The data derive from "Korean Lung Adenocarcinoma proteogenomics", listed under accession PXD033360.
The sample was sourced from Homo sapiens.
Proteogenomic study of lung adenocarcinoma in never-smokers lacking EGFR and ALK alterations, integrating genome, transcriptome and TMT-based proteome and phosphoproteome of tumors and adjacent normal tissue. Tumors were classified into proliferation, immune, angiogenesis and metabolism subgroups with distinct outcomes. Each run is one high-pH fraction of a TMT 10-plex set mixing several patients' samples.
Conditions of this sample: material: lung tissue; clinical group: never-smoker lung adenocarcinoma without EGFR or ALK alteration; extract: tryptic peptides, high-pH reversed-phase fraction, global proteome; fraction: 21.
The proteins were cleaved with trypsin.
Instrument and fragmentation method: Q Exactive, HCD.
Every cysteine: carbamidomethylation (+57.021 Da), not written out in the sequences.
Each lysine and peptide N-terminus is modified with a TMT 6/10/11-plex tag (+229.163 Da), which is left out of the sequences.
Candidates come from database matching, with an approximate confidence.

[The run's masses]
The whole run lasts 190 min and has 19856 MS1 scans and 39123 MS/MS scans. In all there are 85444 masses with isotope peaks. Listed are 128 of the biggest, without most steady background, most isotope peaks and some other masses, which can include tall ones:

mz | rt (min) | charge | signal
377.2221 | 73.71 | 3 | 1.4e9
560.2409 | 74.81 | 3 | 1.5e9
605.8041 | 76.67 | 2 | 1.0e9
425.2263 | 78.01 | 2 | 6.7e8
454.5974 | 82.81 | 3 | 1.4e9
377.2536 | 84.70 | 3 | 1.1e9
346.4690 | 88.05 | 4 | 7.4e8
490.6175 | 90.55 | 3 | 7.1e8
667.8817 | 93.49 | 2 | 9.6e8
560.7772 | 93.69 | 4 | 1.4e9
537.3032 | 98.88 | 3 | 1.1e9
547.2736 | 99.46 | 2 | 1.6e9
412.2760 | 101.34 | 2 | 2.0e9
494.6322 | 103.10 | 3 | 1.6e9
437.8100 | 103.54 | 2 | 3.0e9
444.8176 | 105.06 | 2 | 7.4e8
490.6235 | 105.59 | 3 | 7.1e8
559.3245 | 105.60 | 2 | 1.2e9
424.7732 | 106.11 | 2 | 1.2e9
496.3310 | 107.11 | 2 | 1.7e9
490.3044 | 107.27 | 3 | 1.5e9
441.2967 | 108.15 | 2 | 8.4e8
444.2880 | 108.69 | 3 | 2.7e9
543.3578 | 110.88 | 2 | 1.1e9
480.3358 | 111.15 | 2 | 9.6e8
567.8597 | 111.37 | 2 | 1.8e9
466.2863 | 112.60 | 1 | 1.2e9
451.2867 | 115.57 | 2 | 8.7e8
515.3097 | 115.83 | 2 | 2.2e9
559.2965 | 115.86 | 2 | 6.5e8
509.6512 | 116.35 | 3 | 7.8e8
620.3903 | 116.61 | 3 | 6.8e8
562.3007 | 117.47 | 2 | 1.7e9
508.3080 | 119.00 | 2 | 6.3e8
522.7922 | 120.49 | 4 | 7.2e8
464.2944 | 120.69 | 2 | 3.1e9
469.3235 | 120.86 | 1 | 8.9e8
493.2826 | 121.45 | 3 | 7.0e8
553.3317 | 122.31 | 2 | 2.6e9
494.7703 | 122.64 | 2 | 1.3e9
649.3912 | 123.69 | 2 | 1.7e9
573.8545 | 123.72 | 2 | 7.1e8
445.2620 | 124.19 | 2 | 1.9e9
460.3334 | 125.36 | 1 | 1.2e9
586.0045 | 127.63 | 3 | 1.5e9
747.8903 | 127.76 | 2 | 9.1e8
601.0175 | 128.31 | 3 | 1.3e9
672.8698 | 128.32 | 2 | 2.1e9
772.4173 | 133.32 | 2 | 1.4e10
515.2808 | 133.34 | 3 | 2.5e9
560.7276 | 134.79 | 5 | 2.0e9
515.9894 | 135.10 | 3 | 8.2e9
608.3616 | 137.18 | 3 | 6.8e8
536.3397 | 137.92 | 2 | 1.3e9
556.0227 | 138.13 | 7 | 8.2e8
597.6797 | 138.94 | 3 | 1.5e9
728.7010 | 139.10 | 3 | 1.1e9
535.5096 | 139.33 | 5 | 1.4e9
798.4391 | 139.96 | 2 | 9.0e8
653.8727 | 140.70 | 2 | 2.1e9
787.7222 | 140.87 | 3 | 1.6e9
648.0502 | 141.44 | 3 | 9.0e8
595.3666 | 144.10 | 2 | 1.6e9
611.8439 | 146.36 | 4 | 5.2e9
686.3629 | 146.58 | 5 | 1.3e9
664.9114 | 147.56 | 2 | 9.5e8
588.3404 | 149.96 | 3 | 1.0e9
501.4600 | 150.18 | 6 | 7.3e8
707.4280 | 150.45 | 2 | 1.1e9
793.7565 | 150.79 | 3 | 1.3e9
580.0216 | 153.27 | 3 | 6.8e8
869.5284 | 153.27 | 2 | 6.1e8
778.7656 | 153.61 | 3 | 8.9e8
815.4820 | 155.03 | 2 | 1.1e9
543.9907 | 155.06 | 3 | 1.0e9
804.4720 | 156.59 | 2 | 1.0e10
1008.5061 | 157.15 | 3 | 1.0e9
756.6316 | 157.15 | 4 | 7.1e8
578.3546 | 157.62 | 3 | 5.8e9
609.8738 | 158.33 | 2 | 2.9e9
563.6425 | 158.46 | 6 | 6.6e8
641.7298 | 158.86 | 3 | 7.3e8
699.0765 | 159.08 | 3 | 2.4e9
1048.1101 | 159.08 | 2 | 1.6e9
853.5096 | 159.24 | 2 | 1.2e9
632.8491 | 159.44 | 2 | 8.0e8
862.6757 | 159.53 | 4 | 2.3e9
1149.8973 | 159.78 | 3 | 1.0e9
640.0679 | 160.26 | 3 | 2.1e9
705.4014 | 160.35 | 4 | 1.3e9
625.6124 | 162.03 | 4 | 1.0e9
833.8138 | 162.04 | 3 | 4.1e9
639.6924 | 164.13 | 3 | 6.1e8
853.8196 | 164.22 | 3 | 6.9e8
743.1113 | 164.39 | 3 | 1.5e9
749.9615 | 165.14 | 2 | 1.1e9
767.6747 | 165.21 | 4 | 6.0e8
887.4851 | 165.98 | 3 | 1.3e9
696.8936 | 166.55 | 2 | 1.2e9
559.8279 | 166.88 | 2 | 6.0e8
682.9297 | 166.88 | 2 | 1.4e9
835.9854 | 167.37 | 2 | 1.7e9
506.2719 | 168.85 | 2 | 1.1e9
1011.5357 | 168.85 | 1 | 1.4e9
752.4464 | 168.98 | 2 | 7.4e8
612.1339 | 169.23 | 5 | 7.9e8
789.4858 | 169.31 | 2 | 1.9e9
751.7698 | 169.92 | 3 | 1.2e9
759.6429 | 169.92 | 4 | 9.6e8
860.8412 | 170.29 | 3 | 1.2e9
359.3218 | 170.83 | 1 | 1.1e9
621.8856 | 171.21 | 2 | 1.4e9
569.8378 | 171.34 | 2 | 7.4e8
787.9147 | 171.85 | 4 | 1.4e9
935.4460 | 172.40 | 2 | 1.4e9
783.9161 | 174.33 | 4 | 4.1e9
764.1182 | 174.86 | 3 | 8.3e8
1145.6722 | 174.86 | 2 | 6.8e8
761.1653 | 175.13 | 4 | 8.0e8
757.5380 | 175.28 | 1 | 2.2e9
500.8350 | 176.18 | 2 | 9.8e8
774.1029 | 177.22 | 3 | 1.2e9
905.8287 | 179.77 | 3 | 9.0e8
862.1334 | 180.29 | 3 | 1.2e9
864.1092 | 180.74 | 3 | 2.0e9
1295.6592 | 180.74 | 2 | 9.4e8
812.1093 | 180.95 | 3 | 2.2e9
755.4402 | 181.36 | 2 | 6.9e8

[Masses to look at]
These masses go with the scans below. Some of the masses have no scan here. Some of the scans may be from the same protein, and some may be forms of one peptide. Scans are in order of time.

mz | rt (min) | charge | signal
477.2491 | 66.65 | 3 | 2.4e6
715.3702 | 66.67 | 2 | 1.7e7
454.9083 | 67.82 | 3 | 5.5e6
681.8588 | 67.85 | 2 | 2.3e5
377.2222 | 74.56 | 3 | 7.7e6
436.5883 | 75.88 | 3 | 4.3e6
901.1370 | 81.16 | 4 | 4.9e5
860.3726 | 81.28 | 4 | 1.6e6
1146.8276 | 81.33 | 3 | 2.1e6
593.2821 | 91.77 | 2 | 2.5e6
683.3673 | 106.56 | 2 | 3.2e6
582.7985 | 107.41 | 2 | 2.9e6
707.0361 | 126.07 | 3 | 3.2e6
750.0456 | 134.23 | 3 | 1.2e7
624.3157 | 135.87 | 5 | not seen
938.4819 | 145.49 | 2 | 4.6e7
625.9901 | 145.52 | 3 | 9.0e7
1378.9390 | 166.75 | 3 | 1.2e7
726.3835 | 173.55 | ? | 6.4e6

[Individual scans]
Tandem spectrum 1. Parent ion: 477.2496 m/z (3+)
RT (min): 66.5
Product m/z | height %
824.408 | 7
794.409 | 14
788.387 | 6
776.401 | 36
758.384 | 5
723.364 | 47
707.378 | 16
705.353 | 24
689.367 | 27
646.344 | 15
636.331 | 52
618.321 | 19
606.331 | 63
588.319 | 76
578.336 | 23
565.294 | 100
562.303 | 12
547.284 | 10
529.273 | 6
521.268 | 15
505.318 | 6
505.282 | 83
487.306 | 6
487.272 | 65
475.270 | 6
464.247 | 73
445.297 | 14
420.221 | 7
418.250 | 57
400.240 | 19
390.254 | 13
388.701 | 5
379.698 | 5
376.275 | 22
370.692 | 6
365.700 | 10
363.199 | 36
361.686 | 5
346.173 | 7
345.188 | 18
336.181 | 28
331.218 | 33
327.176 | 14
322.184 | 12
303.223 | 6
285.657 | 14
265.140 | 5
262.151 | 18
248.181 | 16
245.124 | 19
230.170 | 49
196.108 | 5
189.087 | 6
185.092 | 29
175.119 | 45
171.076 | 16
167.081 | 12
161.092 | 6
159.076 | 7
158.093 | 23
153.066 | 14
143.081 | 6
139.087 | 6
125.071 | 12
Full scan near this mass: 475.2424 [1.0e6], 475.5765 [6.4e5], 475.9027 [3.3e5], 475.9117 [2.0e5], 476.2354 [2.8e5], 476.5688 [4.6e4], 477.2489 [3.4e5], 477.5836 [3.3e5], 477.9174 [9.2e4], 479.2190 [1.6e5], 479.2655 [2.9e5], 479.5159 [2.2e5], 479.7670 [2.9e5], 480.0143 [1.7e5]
Plausible peptides:
  TSSTTSATTTSR (very high)
From: Mucin-5AC (MUC5AC, P98088)
Fragment assignments: 158.093 -> y1-NH3; 159.076 -> internal-SA; 161.092 -> internal-ST-CO; 171.076 -> internal-ST-H2O; 175.119 -> y1; 189.087 -> internal-ST; 230.170 -> whole tag; 245.124 -> y2-NH3; 262.151 -> y2; 303.223 -> a1; 331.218 -> b1; 345.188 -> y3-H2O; 346.173 -> y3-NH3; 363.199 -> y3; 390.254 -> a2; 400.240 -> b2-H2O; 418.250 -> b2; 464.247 -> y4; 487.272 -> b3-H2O; 505.282 -> b3; 547.284 -> y5-H2O; 565.294 -> y5; 578.336 -> a4; 588.319 -> b4-H2O; 606.331 -> b4; 618.321 -> y6-H2O; 636.331 -> y6; 689.367 -> b5-H2O; 705.353 -> y7-H2O; 707.378 -> b5; 723.364 -> y7; 776.401 -> b6-H2O; 794.409 -> b6; 824.408 -> y8

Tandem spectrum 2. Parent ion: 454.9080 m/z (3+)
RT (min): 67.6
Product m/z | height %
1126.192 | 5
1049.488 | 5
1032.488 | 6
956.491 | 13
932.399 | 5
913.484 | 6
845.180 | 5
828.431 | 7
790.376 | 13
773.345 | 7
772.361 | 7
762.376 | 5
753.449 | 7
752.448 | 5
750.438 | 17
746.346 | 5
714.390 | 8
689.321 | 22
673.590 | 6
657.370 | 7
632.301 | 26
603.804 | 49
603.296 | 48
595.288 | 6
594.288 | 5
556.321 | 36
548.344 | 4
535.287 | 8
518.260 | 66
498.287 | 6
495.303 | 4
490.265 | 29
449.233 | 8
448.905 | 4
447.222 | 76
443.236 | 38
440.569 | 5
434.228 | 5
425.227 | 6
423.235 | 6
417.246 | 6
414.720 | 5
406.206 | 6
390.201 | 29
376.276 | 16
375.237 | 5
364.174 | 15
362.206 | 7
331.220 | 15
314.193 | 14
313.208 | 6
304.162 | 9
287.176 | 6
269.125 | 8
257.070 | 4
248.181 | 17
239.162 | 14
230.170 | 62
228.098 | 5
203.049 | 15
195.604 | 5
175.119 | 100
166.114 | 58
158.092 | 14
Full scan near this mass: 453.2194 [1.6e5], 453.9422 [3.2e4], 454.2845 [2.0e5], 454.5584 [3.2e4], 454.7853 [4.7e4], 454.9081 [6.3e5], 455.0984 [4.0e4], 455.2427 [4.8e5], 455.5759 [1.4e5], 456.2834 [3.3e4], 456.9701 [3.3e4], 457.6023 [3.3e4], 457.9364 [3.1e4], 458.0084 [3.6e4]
Plausible peptides:
  CGANGTIERR (very high)
From: Mucin-5AC (MUC5AC, P98088)
Fragment assignments: 158.092 -> y1-NH3; 166.114 -> y2++; 175.119 -> y1; 230.170 -> whole tag; 287.176 -> y4++; 313.208 -> y2-H2O; 314.193 -> y2-NH3; 331.220 -> y2; 362.206 -> a1; 390.201 -> b1; 414.720 -> y7-NH3++; 423.235 -> y7++; 443.236 -> y3-NH3; 447.222 -> b2; 448.905 -> prec-H2O+++; 449.233 -> prec-NH3+++; 490.265 -> a3; 518.260 -> b3; 556.321 -> y4-NH3; 632.301 -> b4; 657.370 -> y5-NH3; 689.321 -> b5; 714.390 -> y6-NH3; 762.376 -> a6; 772.361 -> b6-H2O; 773.345 -> b6-NH3; 790.376 -> b6; 828.431 -> y7-NH3; 956.491 -> y9-NH3; 1032.488 -> b8

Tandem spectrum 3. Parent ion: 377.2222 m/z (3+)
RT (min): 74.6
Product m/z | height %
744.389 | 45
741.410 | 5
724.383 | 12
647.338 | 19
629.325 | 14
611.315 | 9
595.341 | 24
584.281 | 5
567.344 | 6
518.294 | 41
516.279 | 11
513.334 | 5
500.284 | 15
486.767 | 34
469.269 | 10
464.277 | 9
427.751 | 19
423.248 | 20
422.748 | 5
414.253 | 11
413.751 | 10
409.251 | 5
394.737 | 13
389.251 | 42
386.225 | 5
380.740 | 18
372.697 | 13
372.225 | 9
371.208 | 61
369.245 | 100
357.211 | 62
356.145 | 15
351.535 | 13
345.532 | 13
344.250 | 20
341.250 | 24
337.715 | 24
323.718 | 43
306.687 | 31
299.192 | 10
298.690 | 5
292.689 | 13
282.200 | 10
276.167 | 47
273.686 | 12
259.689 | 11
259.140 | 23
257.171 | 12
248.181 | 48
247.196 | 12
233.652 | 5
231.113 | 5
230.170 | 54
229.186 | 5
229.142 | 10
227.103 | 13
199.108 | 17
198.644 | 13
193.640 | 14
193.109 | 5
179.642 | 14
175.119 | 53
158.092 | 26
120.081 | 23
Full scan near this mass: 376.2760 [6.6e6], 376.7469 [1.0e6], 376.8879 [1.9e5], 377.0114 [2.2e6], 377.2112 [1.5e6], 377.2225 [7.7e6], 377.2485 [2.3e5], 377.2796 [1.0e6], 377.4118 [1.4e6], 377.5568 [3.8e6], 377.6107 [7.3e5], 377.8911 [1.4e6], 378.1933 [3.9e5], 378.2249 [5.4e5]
Plausible peptides:
  RPEEITR (very high)
From: Mucin-5AC (MUC5AC, P98088)
Fragment assignments: 158.092 -> y1-NH3; 175.119 -> y1; 193.640 -> b1++; 199.108 -> internal-PE-CO; 227.103 -> internal-PE; 230.170 -> whole tag; 233.652 -> b2-NH3++; 259.140 -> y2-NH3; 276.167 -> y2; 306.687 -> b3++; 356.145 -> internal-PEE; 371.208 -> b4++; 372.225 -> y3-NH3; 372.697 -> y6++; 389.251 -> y3; 427.751 -> b5++; 469.269 -> b6-H2O++; 500.284 -> y4-H2O; 518.294 -> y4; 595.341 -> b3-NH3; 629.325 -> y5-H2O; 647.338 -> y5; 724.383 -> b4-NH3; 741.410 -> b4; 744.389 -> y6

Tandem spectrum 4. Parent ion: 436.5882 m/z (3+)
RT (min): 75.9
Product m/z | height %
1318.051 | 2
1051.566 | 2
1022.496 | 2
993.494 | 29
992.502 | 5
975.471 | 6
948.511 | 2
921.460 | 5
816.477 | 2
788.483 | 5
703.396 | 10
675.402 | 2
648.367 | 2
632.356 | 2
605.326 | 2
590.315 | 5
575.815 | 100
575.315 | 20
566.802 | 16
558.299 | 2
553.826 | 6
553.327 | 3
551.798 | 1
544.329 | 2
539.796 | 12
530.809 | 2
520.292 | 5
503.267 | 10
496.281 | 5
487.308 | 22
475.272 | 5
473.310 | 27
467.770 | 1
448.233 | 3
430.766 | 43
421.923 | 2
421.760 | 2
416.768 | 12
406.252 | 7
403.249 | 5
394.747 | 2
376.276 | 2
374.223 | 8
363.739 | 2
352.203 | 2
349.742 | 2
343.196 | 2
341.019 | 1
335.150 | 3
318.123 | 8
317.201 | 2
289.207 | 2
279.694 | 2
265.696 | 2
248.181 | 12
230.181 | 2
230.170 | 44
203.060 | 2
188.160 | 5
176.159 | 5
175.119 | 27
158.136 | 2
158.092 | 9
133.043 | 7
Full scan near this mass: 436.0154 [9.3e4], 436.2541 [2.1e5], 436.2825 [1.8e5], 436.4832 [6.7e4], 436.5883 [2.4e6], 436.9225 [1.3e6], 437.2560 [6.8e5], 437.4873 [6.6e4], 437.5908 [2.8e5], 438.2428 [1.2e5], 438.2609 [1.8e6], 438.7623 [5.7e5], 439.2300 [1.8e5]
Plausible peptides:
  SGEKICR (very high)
From: Mucin-5AC (MUC5AC, P98088)
Fragment assignments: 133.043 -> C(cam) immonium; 158.092 -> y1-NH3; 175.119 -> y1; 230.170 -> whole tag; 289.207 -> a1; 317.201 -> b1; 318.123 -> y2-NH3; 335.150 -> y2; 374.223 -> b2; 403.249 -> y4++; 421.760 -> b4-H2O++; 430.766 -> b4++; 448.233 -> y3; 467.770 -> y5++; 475.272 -> a3; 487.308 -> b5++; 496.281 -> y6++; 503.267 -> b3; 544.329 -> internal-GEK

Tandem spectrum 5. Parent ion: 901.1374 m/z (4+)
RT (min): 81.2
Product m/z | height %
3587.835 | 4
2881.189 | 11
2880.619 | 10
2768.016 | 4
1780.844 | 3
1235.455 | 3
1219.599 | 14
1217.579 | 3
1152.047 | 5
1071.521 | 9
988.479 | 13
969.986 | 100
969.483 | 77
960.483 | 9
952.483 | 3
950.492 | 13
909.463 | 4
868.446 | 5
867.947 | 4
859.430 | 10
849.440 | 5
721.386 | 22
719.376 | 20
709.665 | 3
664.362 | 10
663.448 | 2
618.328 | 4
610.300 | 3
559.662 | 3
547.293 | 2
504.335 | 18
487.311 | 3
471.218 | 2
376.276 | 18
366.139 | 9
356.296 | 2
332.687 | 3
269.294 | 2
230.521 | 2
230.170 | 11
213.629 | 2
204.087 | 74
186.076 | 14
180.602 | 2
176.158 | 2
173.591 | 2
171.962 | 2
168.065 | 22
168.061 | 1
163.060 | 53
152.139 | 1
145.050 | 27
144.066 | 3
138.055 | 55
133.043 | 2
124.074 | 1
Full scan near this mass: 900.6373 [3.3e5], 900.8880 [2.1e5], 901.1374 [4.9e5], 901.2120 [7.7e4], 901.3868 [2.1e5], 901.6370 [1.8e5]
Plausible peptides:
  N(+1864.63)ATPGDTGAGCQK picked at isotope +2 (high)
From: Mucin-5AC (MUC5AC, P98088)
Fragment assignments: 133.043 -> C(cam) immonium; 138.055 -> oxonium HexNAc fragment; 144.066 -> oxonium HexNAc fragment; 168.065 -> oxonium HexNAc-2H2O; 186.076 -> oxonium HexNAc-H2O; 204.087 -> oxonium HexNAc; 230.170 -> whole tag; 332.687 -> y3++; 366.139 -> oxonium HexHexNAc; 376.276 -> y1; 487.311 -> y2-NH3; 504.335 -> y2; 610.300 -> y10++; 664.362 -> y3; 721.386 -> y4; 849.440 -> y6; 867.947 -> Y0++; 868.446 -> Y0++ isotope; 950.492 -> y7; 969.483 -> Y1++; 969.986 -> Y1++ isotope; 1071.521 -> b10; 1152.047 -> Y3++; 1219.599 -> y10

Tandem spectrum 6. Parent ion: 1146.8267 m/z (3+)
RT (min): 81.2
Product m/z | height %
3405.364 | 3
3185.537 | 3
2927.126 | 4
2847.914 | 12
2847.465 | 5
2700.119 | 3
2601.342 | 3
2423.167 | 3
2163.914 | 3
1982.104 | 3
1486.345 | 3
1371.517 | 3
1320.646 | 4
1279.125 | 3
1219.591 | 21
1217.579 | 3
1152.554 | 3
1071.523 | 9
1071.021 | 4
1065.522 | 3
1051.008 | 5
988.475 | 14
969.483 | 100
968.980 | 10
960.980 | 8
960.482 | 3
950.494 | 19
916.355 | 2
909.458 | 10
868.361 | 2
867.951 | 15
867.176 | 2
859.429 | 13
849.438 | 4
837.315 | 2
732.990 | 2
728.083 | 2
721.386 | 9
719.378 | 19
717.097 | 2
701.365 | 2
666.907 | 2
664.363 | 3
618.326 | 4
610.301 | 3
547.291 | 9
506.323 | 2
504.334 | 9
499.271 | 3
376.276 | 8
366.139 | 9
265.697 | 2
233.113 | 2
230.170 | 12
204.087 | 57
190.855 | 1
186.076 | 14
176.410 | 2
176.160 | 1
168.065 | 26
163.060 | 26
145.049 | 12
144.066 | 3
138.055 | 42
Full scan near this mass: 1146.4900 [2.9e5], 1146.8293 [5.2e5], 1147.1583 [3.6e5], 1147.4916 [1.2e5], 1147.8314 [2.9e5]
Plausible peptides:
  N(+1702.58)ATPGDTGAGCQK picked at isotope +1 (high)
From: Mucin-5AC (MUC5AC, P98088)
Fragment assignments: 138.055 -> oxonium HexNAc fragment; 144.066 -> oxonium HexNAc fragment; 168.065 -> oxonium HexNAc-2H2O; 186.076 -> oxonium HexNAc-H2O; 204.087 -> oxonium HexNAc; 230.170 -> whole tag; 366.139 -> oxonium HexHexNAc; 376.276 -> y1; 499.271 -> b3-NH3; 504.334 -> y2; 610.301 -> y10++; 664.363 -> y3; 721.386 -> y4; 849.438 -> y6; 867.951 -> Y0++; 950.494 -> y7; 969.483 -> Y1++; 1065.522 -> y8; 1071.021 -> Y2++; 1071.523 -> b10; 1219.591 -> y10; 1320.646 -> y11

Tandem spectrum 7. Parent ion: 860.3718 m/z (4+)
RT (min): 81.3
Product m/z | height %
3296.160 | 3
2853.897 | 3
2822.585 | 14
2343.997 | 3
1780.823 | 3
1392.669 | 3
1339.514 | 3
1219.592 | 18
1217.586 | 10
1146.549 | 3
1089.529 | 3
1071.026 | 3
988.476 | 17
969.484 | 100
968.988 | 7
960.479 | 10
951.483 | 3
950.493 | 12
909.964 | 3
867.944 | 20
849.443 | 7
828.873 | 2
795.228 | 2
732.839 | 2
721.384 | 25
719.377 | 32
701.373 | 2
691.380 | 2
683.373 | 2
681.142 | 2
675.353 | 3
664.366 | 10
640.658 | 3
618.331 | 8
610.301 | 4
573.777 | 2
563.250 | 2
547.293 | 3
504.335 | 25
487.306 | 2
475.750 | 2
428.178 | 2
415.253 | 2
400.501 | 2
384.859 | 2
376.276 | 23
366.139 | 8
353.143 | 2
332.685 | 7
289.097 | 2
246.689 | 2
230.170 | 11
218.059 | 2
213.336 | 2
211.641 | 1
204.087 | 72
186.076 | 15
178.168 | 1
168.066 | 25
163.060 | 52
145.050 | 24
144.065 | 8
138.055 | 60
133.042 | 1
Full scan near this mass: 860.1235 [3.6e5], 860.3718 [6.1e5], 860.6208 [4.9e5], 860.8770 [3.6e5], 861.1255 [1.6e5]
Plausible peptides:
  N(+1702.58)ATPGDTGAGCQK picked at isotope +1 (high)
From: Mucin-5AC (MUC5AC, P98088)
Fragment assignments: 133.042 -> C(cam) immonium; 138.055 -> oxonium HexNAc fragment; 144.065 -> oxonium HexNAc fragment; 168.066 -> oxonium HexNAc-2H2O; 186.076 -> oxonium HexNAc-H2O; 204.087 -> oxonium HexNAc; 218.059 -> internal-GC; 230.170 -> whole tag; 289.097 -> internal-CQ; 332.685 -> y3++; 366.139 -> oxonium HexHexNAc; 376.276 -> y1; 415.253 -> b2; 428.178 -> internal-PGDTG; 475.750 -> y7++; 487.306 -> y2-NH3; 504.335 -> y2; 610.301 -> y10++; 664.366 -> y3; 721.384 -> y4; 849.443 -> y6; 867.944 -> Y0++; 950.493 -> y7; 969.484 -> Y1++; 1071.026 -> Y2++; 1219.592 -> y10

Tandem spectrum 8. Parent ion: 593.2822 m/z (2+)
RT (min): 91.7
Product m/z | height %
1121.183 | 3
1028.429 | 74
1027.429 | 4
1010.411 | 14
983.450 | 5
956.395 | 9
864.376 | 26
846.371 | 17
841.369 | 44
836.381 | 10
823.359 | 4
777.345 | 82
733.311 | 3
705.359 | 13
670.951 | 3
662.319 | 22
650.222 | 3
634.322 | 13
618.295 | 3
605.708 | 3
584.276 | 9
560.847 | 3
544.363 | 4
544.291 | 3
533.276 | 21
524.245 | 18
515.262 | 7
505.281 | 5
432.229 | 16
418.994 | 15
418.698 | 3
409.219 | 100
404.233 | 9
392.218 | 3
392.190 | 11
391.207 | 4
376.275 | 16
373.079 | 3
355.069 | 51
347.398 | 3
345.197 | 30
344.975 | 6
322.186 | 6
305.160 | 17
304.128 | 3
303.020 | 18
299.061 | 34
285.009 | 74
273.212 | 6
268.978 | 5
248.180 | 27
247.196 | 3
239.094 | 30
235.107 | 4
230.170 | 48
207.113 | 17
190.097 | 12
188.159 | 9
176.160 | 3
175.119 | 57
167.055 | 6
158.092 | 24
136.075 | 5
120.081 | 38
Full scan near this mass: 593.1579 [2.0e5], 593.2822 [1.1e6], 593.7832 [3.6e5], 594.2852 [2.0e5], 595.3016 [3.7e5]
Plausible peptides:
  DSTQ(+0.98)DSFR (very high)
From: Mucin-5AC (MUC5AC, P98088)
Fragment assignments: 120.081 -> F immonium; 158.092 -> y1-NH3; 175.119 -> y1; 207.113 -> internal-SF-CO; 230.170 -> whole tag; 235.107 -> internal-SF; 305.160 -> y2-NH3; 322.186 -> y2; 345.197 -> b1; 391.207 -> y3-H2O; 392.190 -> y3-NH3; 404.233 -> a2; 409.219 -> y3; 432.229 -> b2; 505.281 -> a3; 515.262 -> b3-H2O; 524.245 -> y4; 533.276 -> b3; 584.276 -> prec-H2O++; 634.322 -> a4; 662.319 -> b4; 777.345 -> b5; 823.359 -> y7-H2O; 836.381 -> a6; 841.369 -> y7; 846.371 -> b6-H2O; 864.376 -> b6

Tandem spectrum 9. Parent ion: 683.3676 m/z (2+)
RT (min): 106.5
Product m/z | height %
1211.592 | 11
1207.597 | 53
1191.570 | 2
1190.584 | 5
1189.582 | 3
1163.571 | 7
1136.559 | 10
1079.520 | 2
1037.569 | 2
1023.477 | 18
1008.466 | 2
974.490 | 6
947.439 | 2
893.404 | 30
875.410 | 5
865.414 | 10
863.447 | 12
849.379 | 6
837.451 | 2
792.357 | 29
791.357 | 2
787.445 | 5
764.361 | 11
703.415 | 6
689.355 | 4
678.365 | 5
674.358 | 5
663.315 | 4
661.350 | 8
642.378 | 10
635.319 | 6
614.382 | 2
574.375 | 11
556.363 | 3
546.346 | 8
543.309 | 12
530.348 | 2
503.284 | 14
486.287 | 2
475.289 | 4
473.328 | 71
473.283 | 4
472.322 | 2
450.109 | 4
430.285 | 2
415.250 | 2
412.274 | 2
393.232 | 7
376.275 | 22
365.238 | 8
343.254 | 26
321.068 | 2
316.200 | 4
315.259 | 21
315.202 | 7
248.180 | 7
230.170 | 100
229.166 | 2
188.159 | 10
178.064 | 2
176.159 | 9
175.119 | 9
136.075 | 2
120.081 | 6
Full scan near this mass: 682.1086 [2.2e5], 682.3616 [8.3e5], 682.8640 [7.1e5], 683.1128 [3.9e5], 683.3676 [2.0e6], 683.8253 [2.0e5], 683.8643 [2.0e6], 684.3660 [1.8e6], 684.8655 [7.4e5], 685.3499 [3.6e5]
Plausible peptides:
  LCCETPK (very high)
From: Mucin-5AC (MUC5AC, P98088)
Fragment assignments: 230.170 -> whole tag; 315.259 -> a1; 321.068 -> internal-CC; 343.254 -> b1; 376.275 -> y1; 450.109 -> internal-CCE; 473.328 -> y2; 475.289 -> a2; 503.284 -> b2; 556.363 -> y3-H2O; 574.375 -> y3; 635.319 -> a3; 663.315 -> b3; 674.358 -> prec-H2O++; 703.415 -> y4; 764.361 -> a4; 792.357 -> b4; 863.447 -> y5; 865.414 -> a5; 893.404 -> b5; 1023.477 -> y6

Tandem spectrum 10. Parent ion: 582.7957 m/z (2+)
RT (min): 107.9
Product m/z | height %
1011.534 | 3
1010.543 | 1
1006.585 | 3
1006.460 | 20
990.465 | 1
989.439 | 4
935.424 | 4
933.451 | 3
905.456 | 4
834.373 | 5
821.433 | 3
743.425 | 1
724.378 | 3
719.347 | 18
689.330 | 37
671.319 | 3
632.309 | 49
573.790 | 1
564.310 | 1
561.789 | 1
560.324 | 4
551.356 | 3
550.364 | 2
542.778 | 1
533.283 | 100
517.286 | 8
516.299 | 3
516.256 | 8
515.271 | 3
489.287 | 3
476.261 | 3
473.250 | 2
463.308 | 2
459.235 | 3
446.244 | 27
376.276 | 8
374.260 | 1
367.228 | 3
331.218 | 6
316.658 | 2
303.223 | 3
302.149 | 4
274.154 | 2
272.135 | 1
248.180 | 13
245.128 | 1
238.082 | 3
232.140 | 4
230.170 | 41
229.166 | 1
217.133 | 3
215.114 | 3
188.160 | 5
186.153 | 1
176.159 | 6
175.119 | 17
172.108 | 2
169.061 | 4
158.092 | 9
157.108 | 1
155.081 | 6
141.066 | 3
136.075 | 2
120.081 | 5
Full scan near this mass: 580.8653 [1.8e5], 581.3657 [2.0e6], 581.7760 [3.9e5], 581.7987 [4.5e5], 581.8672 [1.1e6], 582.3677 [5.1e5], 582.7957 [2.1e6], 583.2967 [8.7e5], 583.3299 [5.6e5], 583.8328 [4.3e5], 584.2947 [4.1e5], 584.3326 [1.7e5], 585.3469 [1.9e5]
Plausible peptides:
  TDADGPFGR (very high)
From: Mucin-5AC (MUC5AC, P98088)
Fragment assignments: 120.081 -> F immonium; 155.081 -> internal-GP; 157.108 -> y1-H2O; 158.092 -> y1-NH3; 175.119 -> y1; 215.114 -> y2-NH3; 217.133 -> internal-PF-CO; 230.170 -> whole tag; 232.140 -> y2; 245.128 -> internal-PF; 302.149 -> internal-GPF; 303.223 -> a1; 331.218 -> b1; 446.244 -> b2; 459.235 -> y4-NH3; 476.261 -> y4; 489.287 -> a3; 516.256 -> y5-NH3; 517.286 -> b3; 533.283 -> y5; 573.790 -> prec-H2O++; 632.309 -> b4; 671.319 -> b5-H2O; 689.330 -> b5; 719.347 -> y7; 834.373 -> y8; 905.456 -> a7; 933.451 -> b7; 990.465 -> b8

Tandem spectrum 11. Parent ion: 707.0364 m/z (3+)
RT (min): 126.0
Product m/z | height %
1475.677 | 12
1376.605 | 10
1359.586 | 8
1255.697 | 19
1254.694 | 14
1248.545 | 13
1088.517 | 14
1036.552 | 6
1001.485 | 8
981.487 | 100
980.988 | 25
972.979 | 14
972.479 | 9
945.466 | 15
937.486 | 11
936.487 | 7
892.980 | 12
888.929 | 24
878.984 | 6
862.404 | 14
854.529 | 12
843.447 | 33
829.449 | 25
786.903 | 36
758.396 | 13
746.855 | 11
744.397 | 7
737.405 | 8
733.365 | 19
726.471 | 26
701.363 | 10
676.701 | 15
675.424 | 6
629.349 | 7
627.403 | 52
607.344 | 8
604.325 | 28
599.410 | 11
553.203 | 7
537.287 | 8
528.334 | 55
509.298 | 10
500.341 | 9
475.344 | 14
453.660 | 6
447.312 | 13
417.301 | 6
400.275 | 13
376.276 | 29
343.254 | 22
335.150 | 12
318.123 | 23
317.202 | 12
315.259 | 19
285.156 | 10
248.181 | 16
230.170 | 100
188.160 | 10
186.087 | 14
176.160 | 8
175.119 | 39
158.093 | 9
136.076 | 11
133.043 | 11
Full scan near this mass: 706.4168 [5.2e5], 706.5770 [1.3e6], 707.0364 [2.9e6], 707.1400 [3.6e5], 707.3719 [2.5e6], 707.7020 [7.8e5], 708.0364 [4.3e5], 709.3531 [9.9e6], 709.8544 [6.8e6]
Plausible peptides:
  LGQVVQCSREEGLVCR (very high)
From: Mucin-5AC (MUC5AC, P98088)
Fragment assignments: 133.043 -> C(cam) immonium; 158.093 -> y1-NH3; 175.119 -> y1; 186.087 -> internal-GQ; 230.170 -> whole tag; 285.156 -> internal-GQV; 315.259 -> a1; 318.123 -> y2-NH3; 335.150 -> y2; 343.254 -> b1; 400.275 -> b2; 500.341 -> a3; 528.334 -> b3; 599.410 -> a4; 604.325 -> y5; 627.403 -> b4; 629.349 -> b9++; 701.363 -> prec-NH3+++; 726.471 -> b5; 733.365 -> y6; 746.855 -> y12++; 758.396 -> b11++; 786.903 -> b12++; 843.447 -> b13++; 854.529 -> b6; 862.404 -> y7; 888.929 -> y15++; 892.980 -> b14++; 1001.485 -> y8-NH3; 1088.517 -> y9-NH3; 1248.545 -> y10-NH3; 1376.605 -> y11-NH3; 1475.677 -> y12-NH3

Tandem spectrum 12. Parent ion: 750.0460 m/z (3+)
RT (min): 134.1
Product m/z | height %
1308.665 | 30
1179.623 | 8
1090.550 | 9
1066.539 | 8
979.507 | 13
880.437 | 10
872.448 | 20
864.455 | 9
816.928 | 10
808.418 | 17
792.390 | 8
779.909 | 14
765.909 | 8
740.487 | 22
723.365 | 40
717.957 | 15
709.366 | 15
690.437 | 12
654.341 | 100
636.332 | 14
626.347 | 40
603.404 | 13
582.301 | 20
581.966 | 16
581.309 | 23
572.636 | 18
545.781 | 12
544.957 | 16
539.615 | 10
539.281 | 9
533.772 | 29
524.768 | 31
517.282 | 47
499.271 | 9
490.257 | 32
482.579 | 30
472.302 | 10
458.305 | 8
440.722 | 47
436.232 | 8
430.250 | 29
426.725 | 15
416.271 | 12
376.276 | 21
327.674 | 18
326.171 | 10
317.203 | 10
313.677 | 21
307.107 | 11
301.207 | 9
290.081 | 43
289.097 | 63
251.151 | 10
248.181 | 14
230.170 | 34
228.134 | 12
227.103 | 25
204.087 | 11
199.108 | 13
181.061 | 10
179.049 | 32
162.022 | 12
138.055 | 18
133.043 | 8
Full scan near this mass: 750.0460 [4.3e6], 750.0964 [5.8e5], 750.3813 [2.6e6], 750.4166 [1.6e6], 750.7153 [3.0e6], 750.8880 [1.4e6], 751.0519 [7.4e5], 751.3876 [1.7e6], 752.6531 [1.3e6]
Plausible peptides:
  AESHPEVSIEHLGQVVQC (very high)
From: Mucin-5AC (MUC5AC, P98088)
Fragment assignments: 133.043 -> C(cam) immonium; 179.049 -> y1; 199.108 -> internal-PE-CO; 227.103 -> internal-PE; 228.134 -> internal-QV; 230.170 -> whole tag; 251.151 -> internal-HL; 289.097 -> y2-H2O; 290.081 -> y2-NH3; 301.207 -> b1; 307.107 -> y2; 326.171 -> internal-PEV; 327.674 -> b4++; 430.250 -> b2; 436.232 -> internal-HLGQ; 440.722 -> b6++; 490.257 -> b7++; 499.271 -> b3-H2O; 517.282 -> b3; 524.768 -> b8-H2O++; 533.772 -> b8++; 581.309 -> b9-H2O++; 626.347 -> a4; 636.332 -> b4-H2O; 654.341 -> b4; 723.365 -> b11++; 779.909 -> b12++; 808.418 -> b13++; 872.448 -> b14++; 880.437 -> b6; 979.507 -> b7; 1066.539 -> b8; 1179.623 -> b9; 1308.665 -> b10

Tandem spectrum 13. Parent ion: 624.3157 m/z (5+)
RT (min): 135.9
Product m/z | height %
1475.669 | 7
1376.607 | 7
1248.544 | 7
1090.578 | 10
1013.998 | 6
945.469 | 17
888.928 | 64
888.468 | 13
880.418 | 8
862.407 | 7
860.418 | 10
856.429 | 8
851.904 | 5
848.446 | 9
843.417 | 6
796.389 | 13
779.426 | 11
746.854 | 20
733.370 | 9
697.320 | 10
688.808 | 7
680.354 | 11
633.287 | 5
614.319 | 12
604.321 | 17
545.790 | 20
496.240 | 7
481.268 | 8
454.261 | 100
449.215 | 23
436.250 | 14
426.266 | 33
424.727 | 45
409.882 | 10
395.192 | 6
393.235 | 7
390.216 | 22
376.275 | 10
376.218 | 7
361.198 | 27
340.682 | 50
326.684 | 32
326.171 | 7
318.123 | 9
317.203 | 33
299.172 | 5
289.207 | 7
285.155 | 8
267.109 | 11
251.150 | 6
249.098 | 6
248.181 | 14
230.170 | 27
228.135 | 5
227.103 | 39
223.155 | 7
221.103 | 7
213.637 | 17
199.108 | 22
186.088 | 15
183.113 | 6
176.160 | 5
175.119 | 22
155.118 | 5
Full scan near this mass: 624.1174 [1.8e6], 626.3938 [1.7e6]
Plausible peptides: unassigned

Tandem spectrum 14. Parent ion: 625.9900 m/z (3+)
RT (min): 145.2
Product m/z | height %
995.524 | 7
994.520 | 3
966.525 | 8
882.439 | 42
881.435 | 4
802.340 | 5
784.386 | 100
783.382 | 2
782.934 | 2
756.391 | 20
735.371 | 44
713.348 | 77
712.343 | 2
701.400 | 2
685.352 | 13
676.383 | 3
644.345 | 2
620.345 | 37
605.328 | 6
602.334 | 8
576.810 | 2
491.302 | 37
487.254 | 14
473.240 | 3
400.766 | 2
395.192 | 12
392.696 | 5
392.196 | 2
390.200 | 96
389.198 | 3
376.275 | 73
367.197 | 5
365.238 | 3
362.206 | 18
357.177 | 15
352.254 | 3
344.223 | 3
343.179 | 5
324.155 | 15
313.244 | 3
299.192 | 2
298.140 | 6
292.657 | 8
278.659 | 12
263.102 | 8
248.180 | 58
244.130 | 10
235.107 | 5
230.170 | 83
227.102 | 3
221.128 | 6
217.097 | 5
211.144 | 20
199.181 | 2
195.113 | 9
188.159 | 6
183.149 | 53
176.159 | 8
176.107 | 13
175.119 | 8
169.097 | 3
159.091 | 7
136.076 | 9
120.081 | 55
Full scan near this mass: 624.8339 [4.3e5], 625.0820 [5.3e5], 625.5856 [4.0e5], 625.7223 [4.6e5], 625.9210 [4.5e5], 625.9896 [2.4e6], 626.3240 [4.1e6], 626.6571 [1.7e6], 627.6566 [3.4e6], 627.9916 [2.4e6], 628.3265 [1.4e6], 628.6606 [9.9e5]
Plausible peptides:
  CPPEAPIFDEDK (very high)
From: Mucin-5AC (MUC5AC, P98088)
Fragment assignments: 120.081 -> F immonium; 169.097 -> internal-AP; 183.149 -> internal-PI-CO; 195.113 -> internal-PP; 211.144 -> internal-PI; 227.102 -> internal-PE; 230.170 -> whole tag; 235.107 -> internal-FD-CO; 263.102 -> internal-FD; 298.140 -> internal-PEA; 324.155 -> internal-PPE; 362.206 -> a1; 376.275 -> y1; 390.200 -> b1; 395.192 -> internal-PPEA; 473.240 -> internal-PIFD; 487.254 -> b2; 491.302 -> y2; 602.334 -> y3-H2O; 605.328 -> internal-PPEAPI; 620.345 -> y3; 685.352 -> a4; 713.348 -> b4; 735.371 -> y4; 756.391 -> a5; 784.386 -> b5; 881.435 -> b6; 882.439 -> y5; 966.525 -> a7; 994.520 -> b7; 995.524 -> y6

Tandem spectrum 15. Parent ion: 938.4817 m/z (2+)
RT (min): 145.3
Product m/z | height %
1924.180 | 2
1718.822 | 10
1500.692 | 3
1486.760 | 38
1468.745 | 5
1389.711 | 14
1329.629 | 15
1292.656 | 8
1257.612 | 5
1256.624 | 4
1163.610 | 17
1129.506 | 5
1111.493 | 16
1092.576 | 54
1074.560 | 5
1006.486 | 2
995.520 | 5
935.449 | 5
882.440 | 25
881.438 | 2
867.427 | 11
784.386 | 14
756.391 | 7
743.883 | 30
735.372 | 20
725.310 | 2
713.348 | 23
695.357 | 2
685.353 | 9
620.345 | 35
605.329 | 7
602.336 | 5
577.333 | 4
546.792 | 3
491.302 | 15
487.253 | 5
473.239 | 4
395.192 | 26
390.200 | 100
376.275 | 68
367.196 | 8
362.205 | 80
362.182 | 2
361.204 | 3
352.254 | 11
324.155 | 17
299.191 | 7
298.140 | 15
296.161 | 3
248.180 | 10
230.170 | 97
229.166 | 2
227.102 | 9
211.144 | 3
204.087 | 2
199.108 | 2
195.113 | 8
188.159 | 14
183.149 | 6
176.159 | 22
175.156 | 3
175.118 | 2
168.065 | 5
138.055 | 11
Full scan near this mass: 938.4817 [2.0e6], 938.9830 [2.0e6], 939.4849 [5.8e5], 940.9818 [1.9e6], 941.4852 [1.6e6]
Same neutral mass as scan 14, in a different charge state and at about the same time. Shared peaks include that scan's b5, b6, y1, y2, y3, y4, y5 and y6.
Plausible peptides:
  CPPEAPIFDEDK (very high)
From: Mucin-5AC (MUC5AC, P98088)
Fragment assignments: 183.149 -> internal-PI-CO; 195.113 -> internal-PP; 199.108 -> internal-PE-CO; 211.144 -> internal-PI; 227.102 -> internal-PE; 230.170 -> whole tag; 298.140 -> internal-PEA; 324.155 -> internal-PPE; 362.205 -> a1; 376.275 -> y1; 390.200 -> b1; 395.192 -> internal-PPEA; 473.239 -> internal-PIFD; 487.253 -> b2; 491.302 -> y2; 546.792 -> y7++; 602.336 -> y3-H2O; 605.329 -> internal-PPEAPI; 620.345 -> y3; 685.353 -> a4; 695.357 -> y10++; 713.348 -> b4; 735.372 -> y4; 743.883 -> y11++; 756.391 -> a5; 784.386 -> b5; 881.438 -> b6; 882.440 -> y5; 995.520 -> y6; 1074.560 -> y7-H2O; 1092.576 -> y7; 1163.610 -> y8; 1256.624 -> b9; 1292.656 -> y9; 1389.711 -> y10; 1468.745 -> y11-H2O; 1486.760 -> y11; 1500.692 -> b11

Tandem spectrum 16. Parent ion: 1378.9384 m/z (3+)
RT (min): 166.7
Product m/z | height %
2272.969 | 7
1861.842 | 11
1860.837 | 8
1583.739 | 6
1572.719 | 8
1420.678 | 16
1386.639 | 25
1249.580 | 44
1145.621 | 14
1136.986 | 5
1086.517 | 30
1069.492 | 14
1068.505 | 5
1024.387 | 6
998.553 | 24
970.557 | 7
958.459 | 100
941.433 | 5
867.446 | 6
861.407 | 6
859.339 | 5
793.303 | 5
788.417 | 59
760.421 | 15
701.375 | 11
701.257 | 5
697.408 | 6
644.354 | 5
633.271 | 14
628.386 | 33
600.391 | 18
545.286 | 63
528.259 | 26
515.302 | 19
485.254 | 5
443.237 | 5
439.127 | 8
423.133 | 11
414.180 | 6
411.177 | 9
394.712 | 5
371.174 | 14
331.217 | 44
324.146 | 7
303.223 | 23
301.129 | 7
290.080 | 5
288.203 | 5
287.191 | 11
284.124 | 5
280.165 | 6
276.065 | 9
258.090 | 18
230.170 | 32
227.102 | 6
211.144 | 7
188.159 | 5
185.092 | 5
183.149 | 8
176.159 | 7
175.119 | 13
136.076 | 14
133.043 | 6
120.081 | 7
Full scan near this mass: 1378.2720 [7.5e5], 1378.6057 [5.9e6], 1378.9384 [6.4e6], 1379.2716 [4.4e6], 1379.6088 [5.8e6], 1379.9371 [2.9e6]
Plausible peptides:
  TPSICPLFCDYYN(+0.98)PEGQCEWHYQPCGVPCLR picked at isotope +1 (low)
  TPSICPLFCDYYNPEGQCEWHYQPCGVPCLR picked at isotope +2 (low)
From: Mucin-5AC (MUC5AC, P98088)
Fragment assignments for the leading candidate: 120.081 -> F immonium; 133.043 -> C(cam) immonium; 136.076 -> Y immonium; 175.119 -> y1; 183.149 -> internal-PL-CO; 185.092 -> internal-PS; 211.144 -> internal-PL; 227.102 -> internal-PE; 230.170 -> whole tag; 258.090 -> internal-CP; 276.065 -> internal-CD; 284.124 -> internal-PEG; 288.203 -> y2; 290.080 -> internal-CE; 301.129 -> internal-HY; 303.223 -> a1; 324.146 -> internal-WH; 331.217 -> b1; 371.174 -> internal-ICP; 414.180 -> internal-PCGV; 423.133 -> internal-FCD; 439.127 -> internal-CDY; 515.302 -> b3; 528.259 -> y4-NH3; 545.286 -> y4; 600.391 -> a4; 628.386 -> b4; 633.271 -> internal-PLFCD; 644.354 -> y5; 701.257 -> internal-PEGQCE; 701.375 -> y6; 760.421 -> a5; 788.417 -> b5; 861.407 -> y7; 941.433 -> y8-NH3; 958.459 -> y8; 970.557 -> a7; 998.553 -> b7; 1069.492 -> y9-NH3; 1086.517 -> y9; 1136.986 -> y18++; 1145.621 -> b8; 1249.580 -> y10; 1386.639 -> y11; 1420.678 -> b10; 1572.719 -> y12; 1583.739 -> b11; 1861.842 -> b13

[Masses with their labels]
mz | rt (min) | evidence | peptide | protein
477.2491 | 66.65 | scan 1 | TSSTTSATTTSR | MUC5AC
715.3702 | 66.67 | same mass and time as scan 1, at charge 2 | TSSTTSATTTSR | MUC5AC
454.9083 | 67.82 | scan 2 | CGANGTIERR | MUC5AC
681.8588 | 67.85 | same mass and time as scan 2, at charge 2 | CGANGTIERR | MUC5AC
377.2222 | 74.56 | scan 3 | RPEEITR | MUC5AC
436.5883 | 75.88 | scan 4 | SGEKICR | MUC5AC
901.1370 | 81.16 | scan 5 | N(+1864.63)ATPGDTGAGCQK picked at isotope +2 | MUC5AC
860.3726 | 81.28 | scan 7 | N(+1702.58)ATPGDTGAGCQK picked at isotope +1 | MUC5AC
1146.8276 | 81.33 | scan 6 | N(+1702.58)ATPGDTGAGCQK picked at isotope +1 | MUC5AC
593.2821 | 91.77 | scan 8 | DSTQ(+0.98)DSFR | MUC5AC
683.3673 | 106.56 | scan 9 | LCCETPK | MUC5AC
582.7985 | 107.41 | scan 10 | TDADGPFGR | MUC5AC
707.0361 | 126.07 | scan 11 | LGQVVQCSREEGLVCR | MUC5AC
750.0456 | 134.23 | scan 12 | AESHPEVSIEHLGQVVQC | MUC5AC
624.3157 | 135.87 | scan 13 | unlabelled | -
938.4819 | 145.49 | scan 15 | CPPEAPIFDEDK | MUC5AC
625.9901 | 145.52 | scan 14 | CPPEAPIFDEDK | MUC5AC
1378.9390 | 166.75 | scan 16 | TPSICPLFCDYYN(+0.98)PEGQCEWHYQPCGVPCLR picked at isotope +1 (uncertain) | MUC5AC
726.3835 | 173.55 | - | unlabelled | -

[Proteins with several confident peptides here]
- Scans 1, 2, 3, 4, 5, 6, 7, 8, 9, 10, 11, 12, 14, 15 and 16: 12 peptides of Mucin-5AC (MUC5AC, P98088). These scans cover residues 635-643, 813-825, 938-945, 1157-1187, 1210-1221, 1305-1314, 1776-1789, 1805-1820, 2212-2218, 2377-2388 and 3273-3290 of its 5654 residues.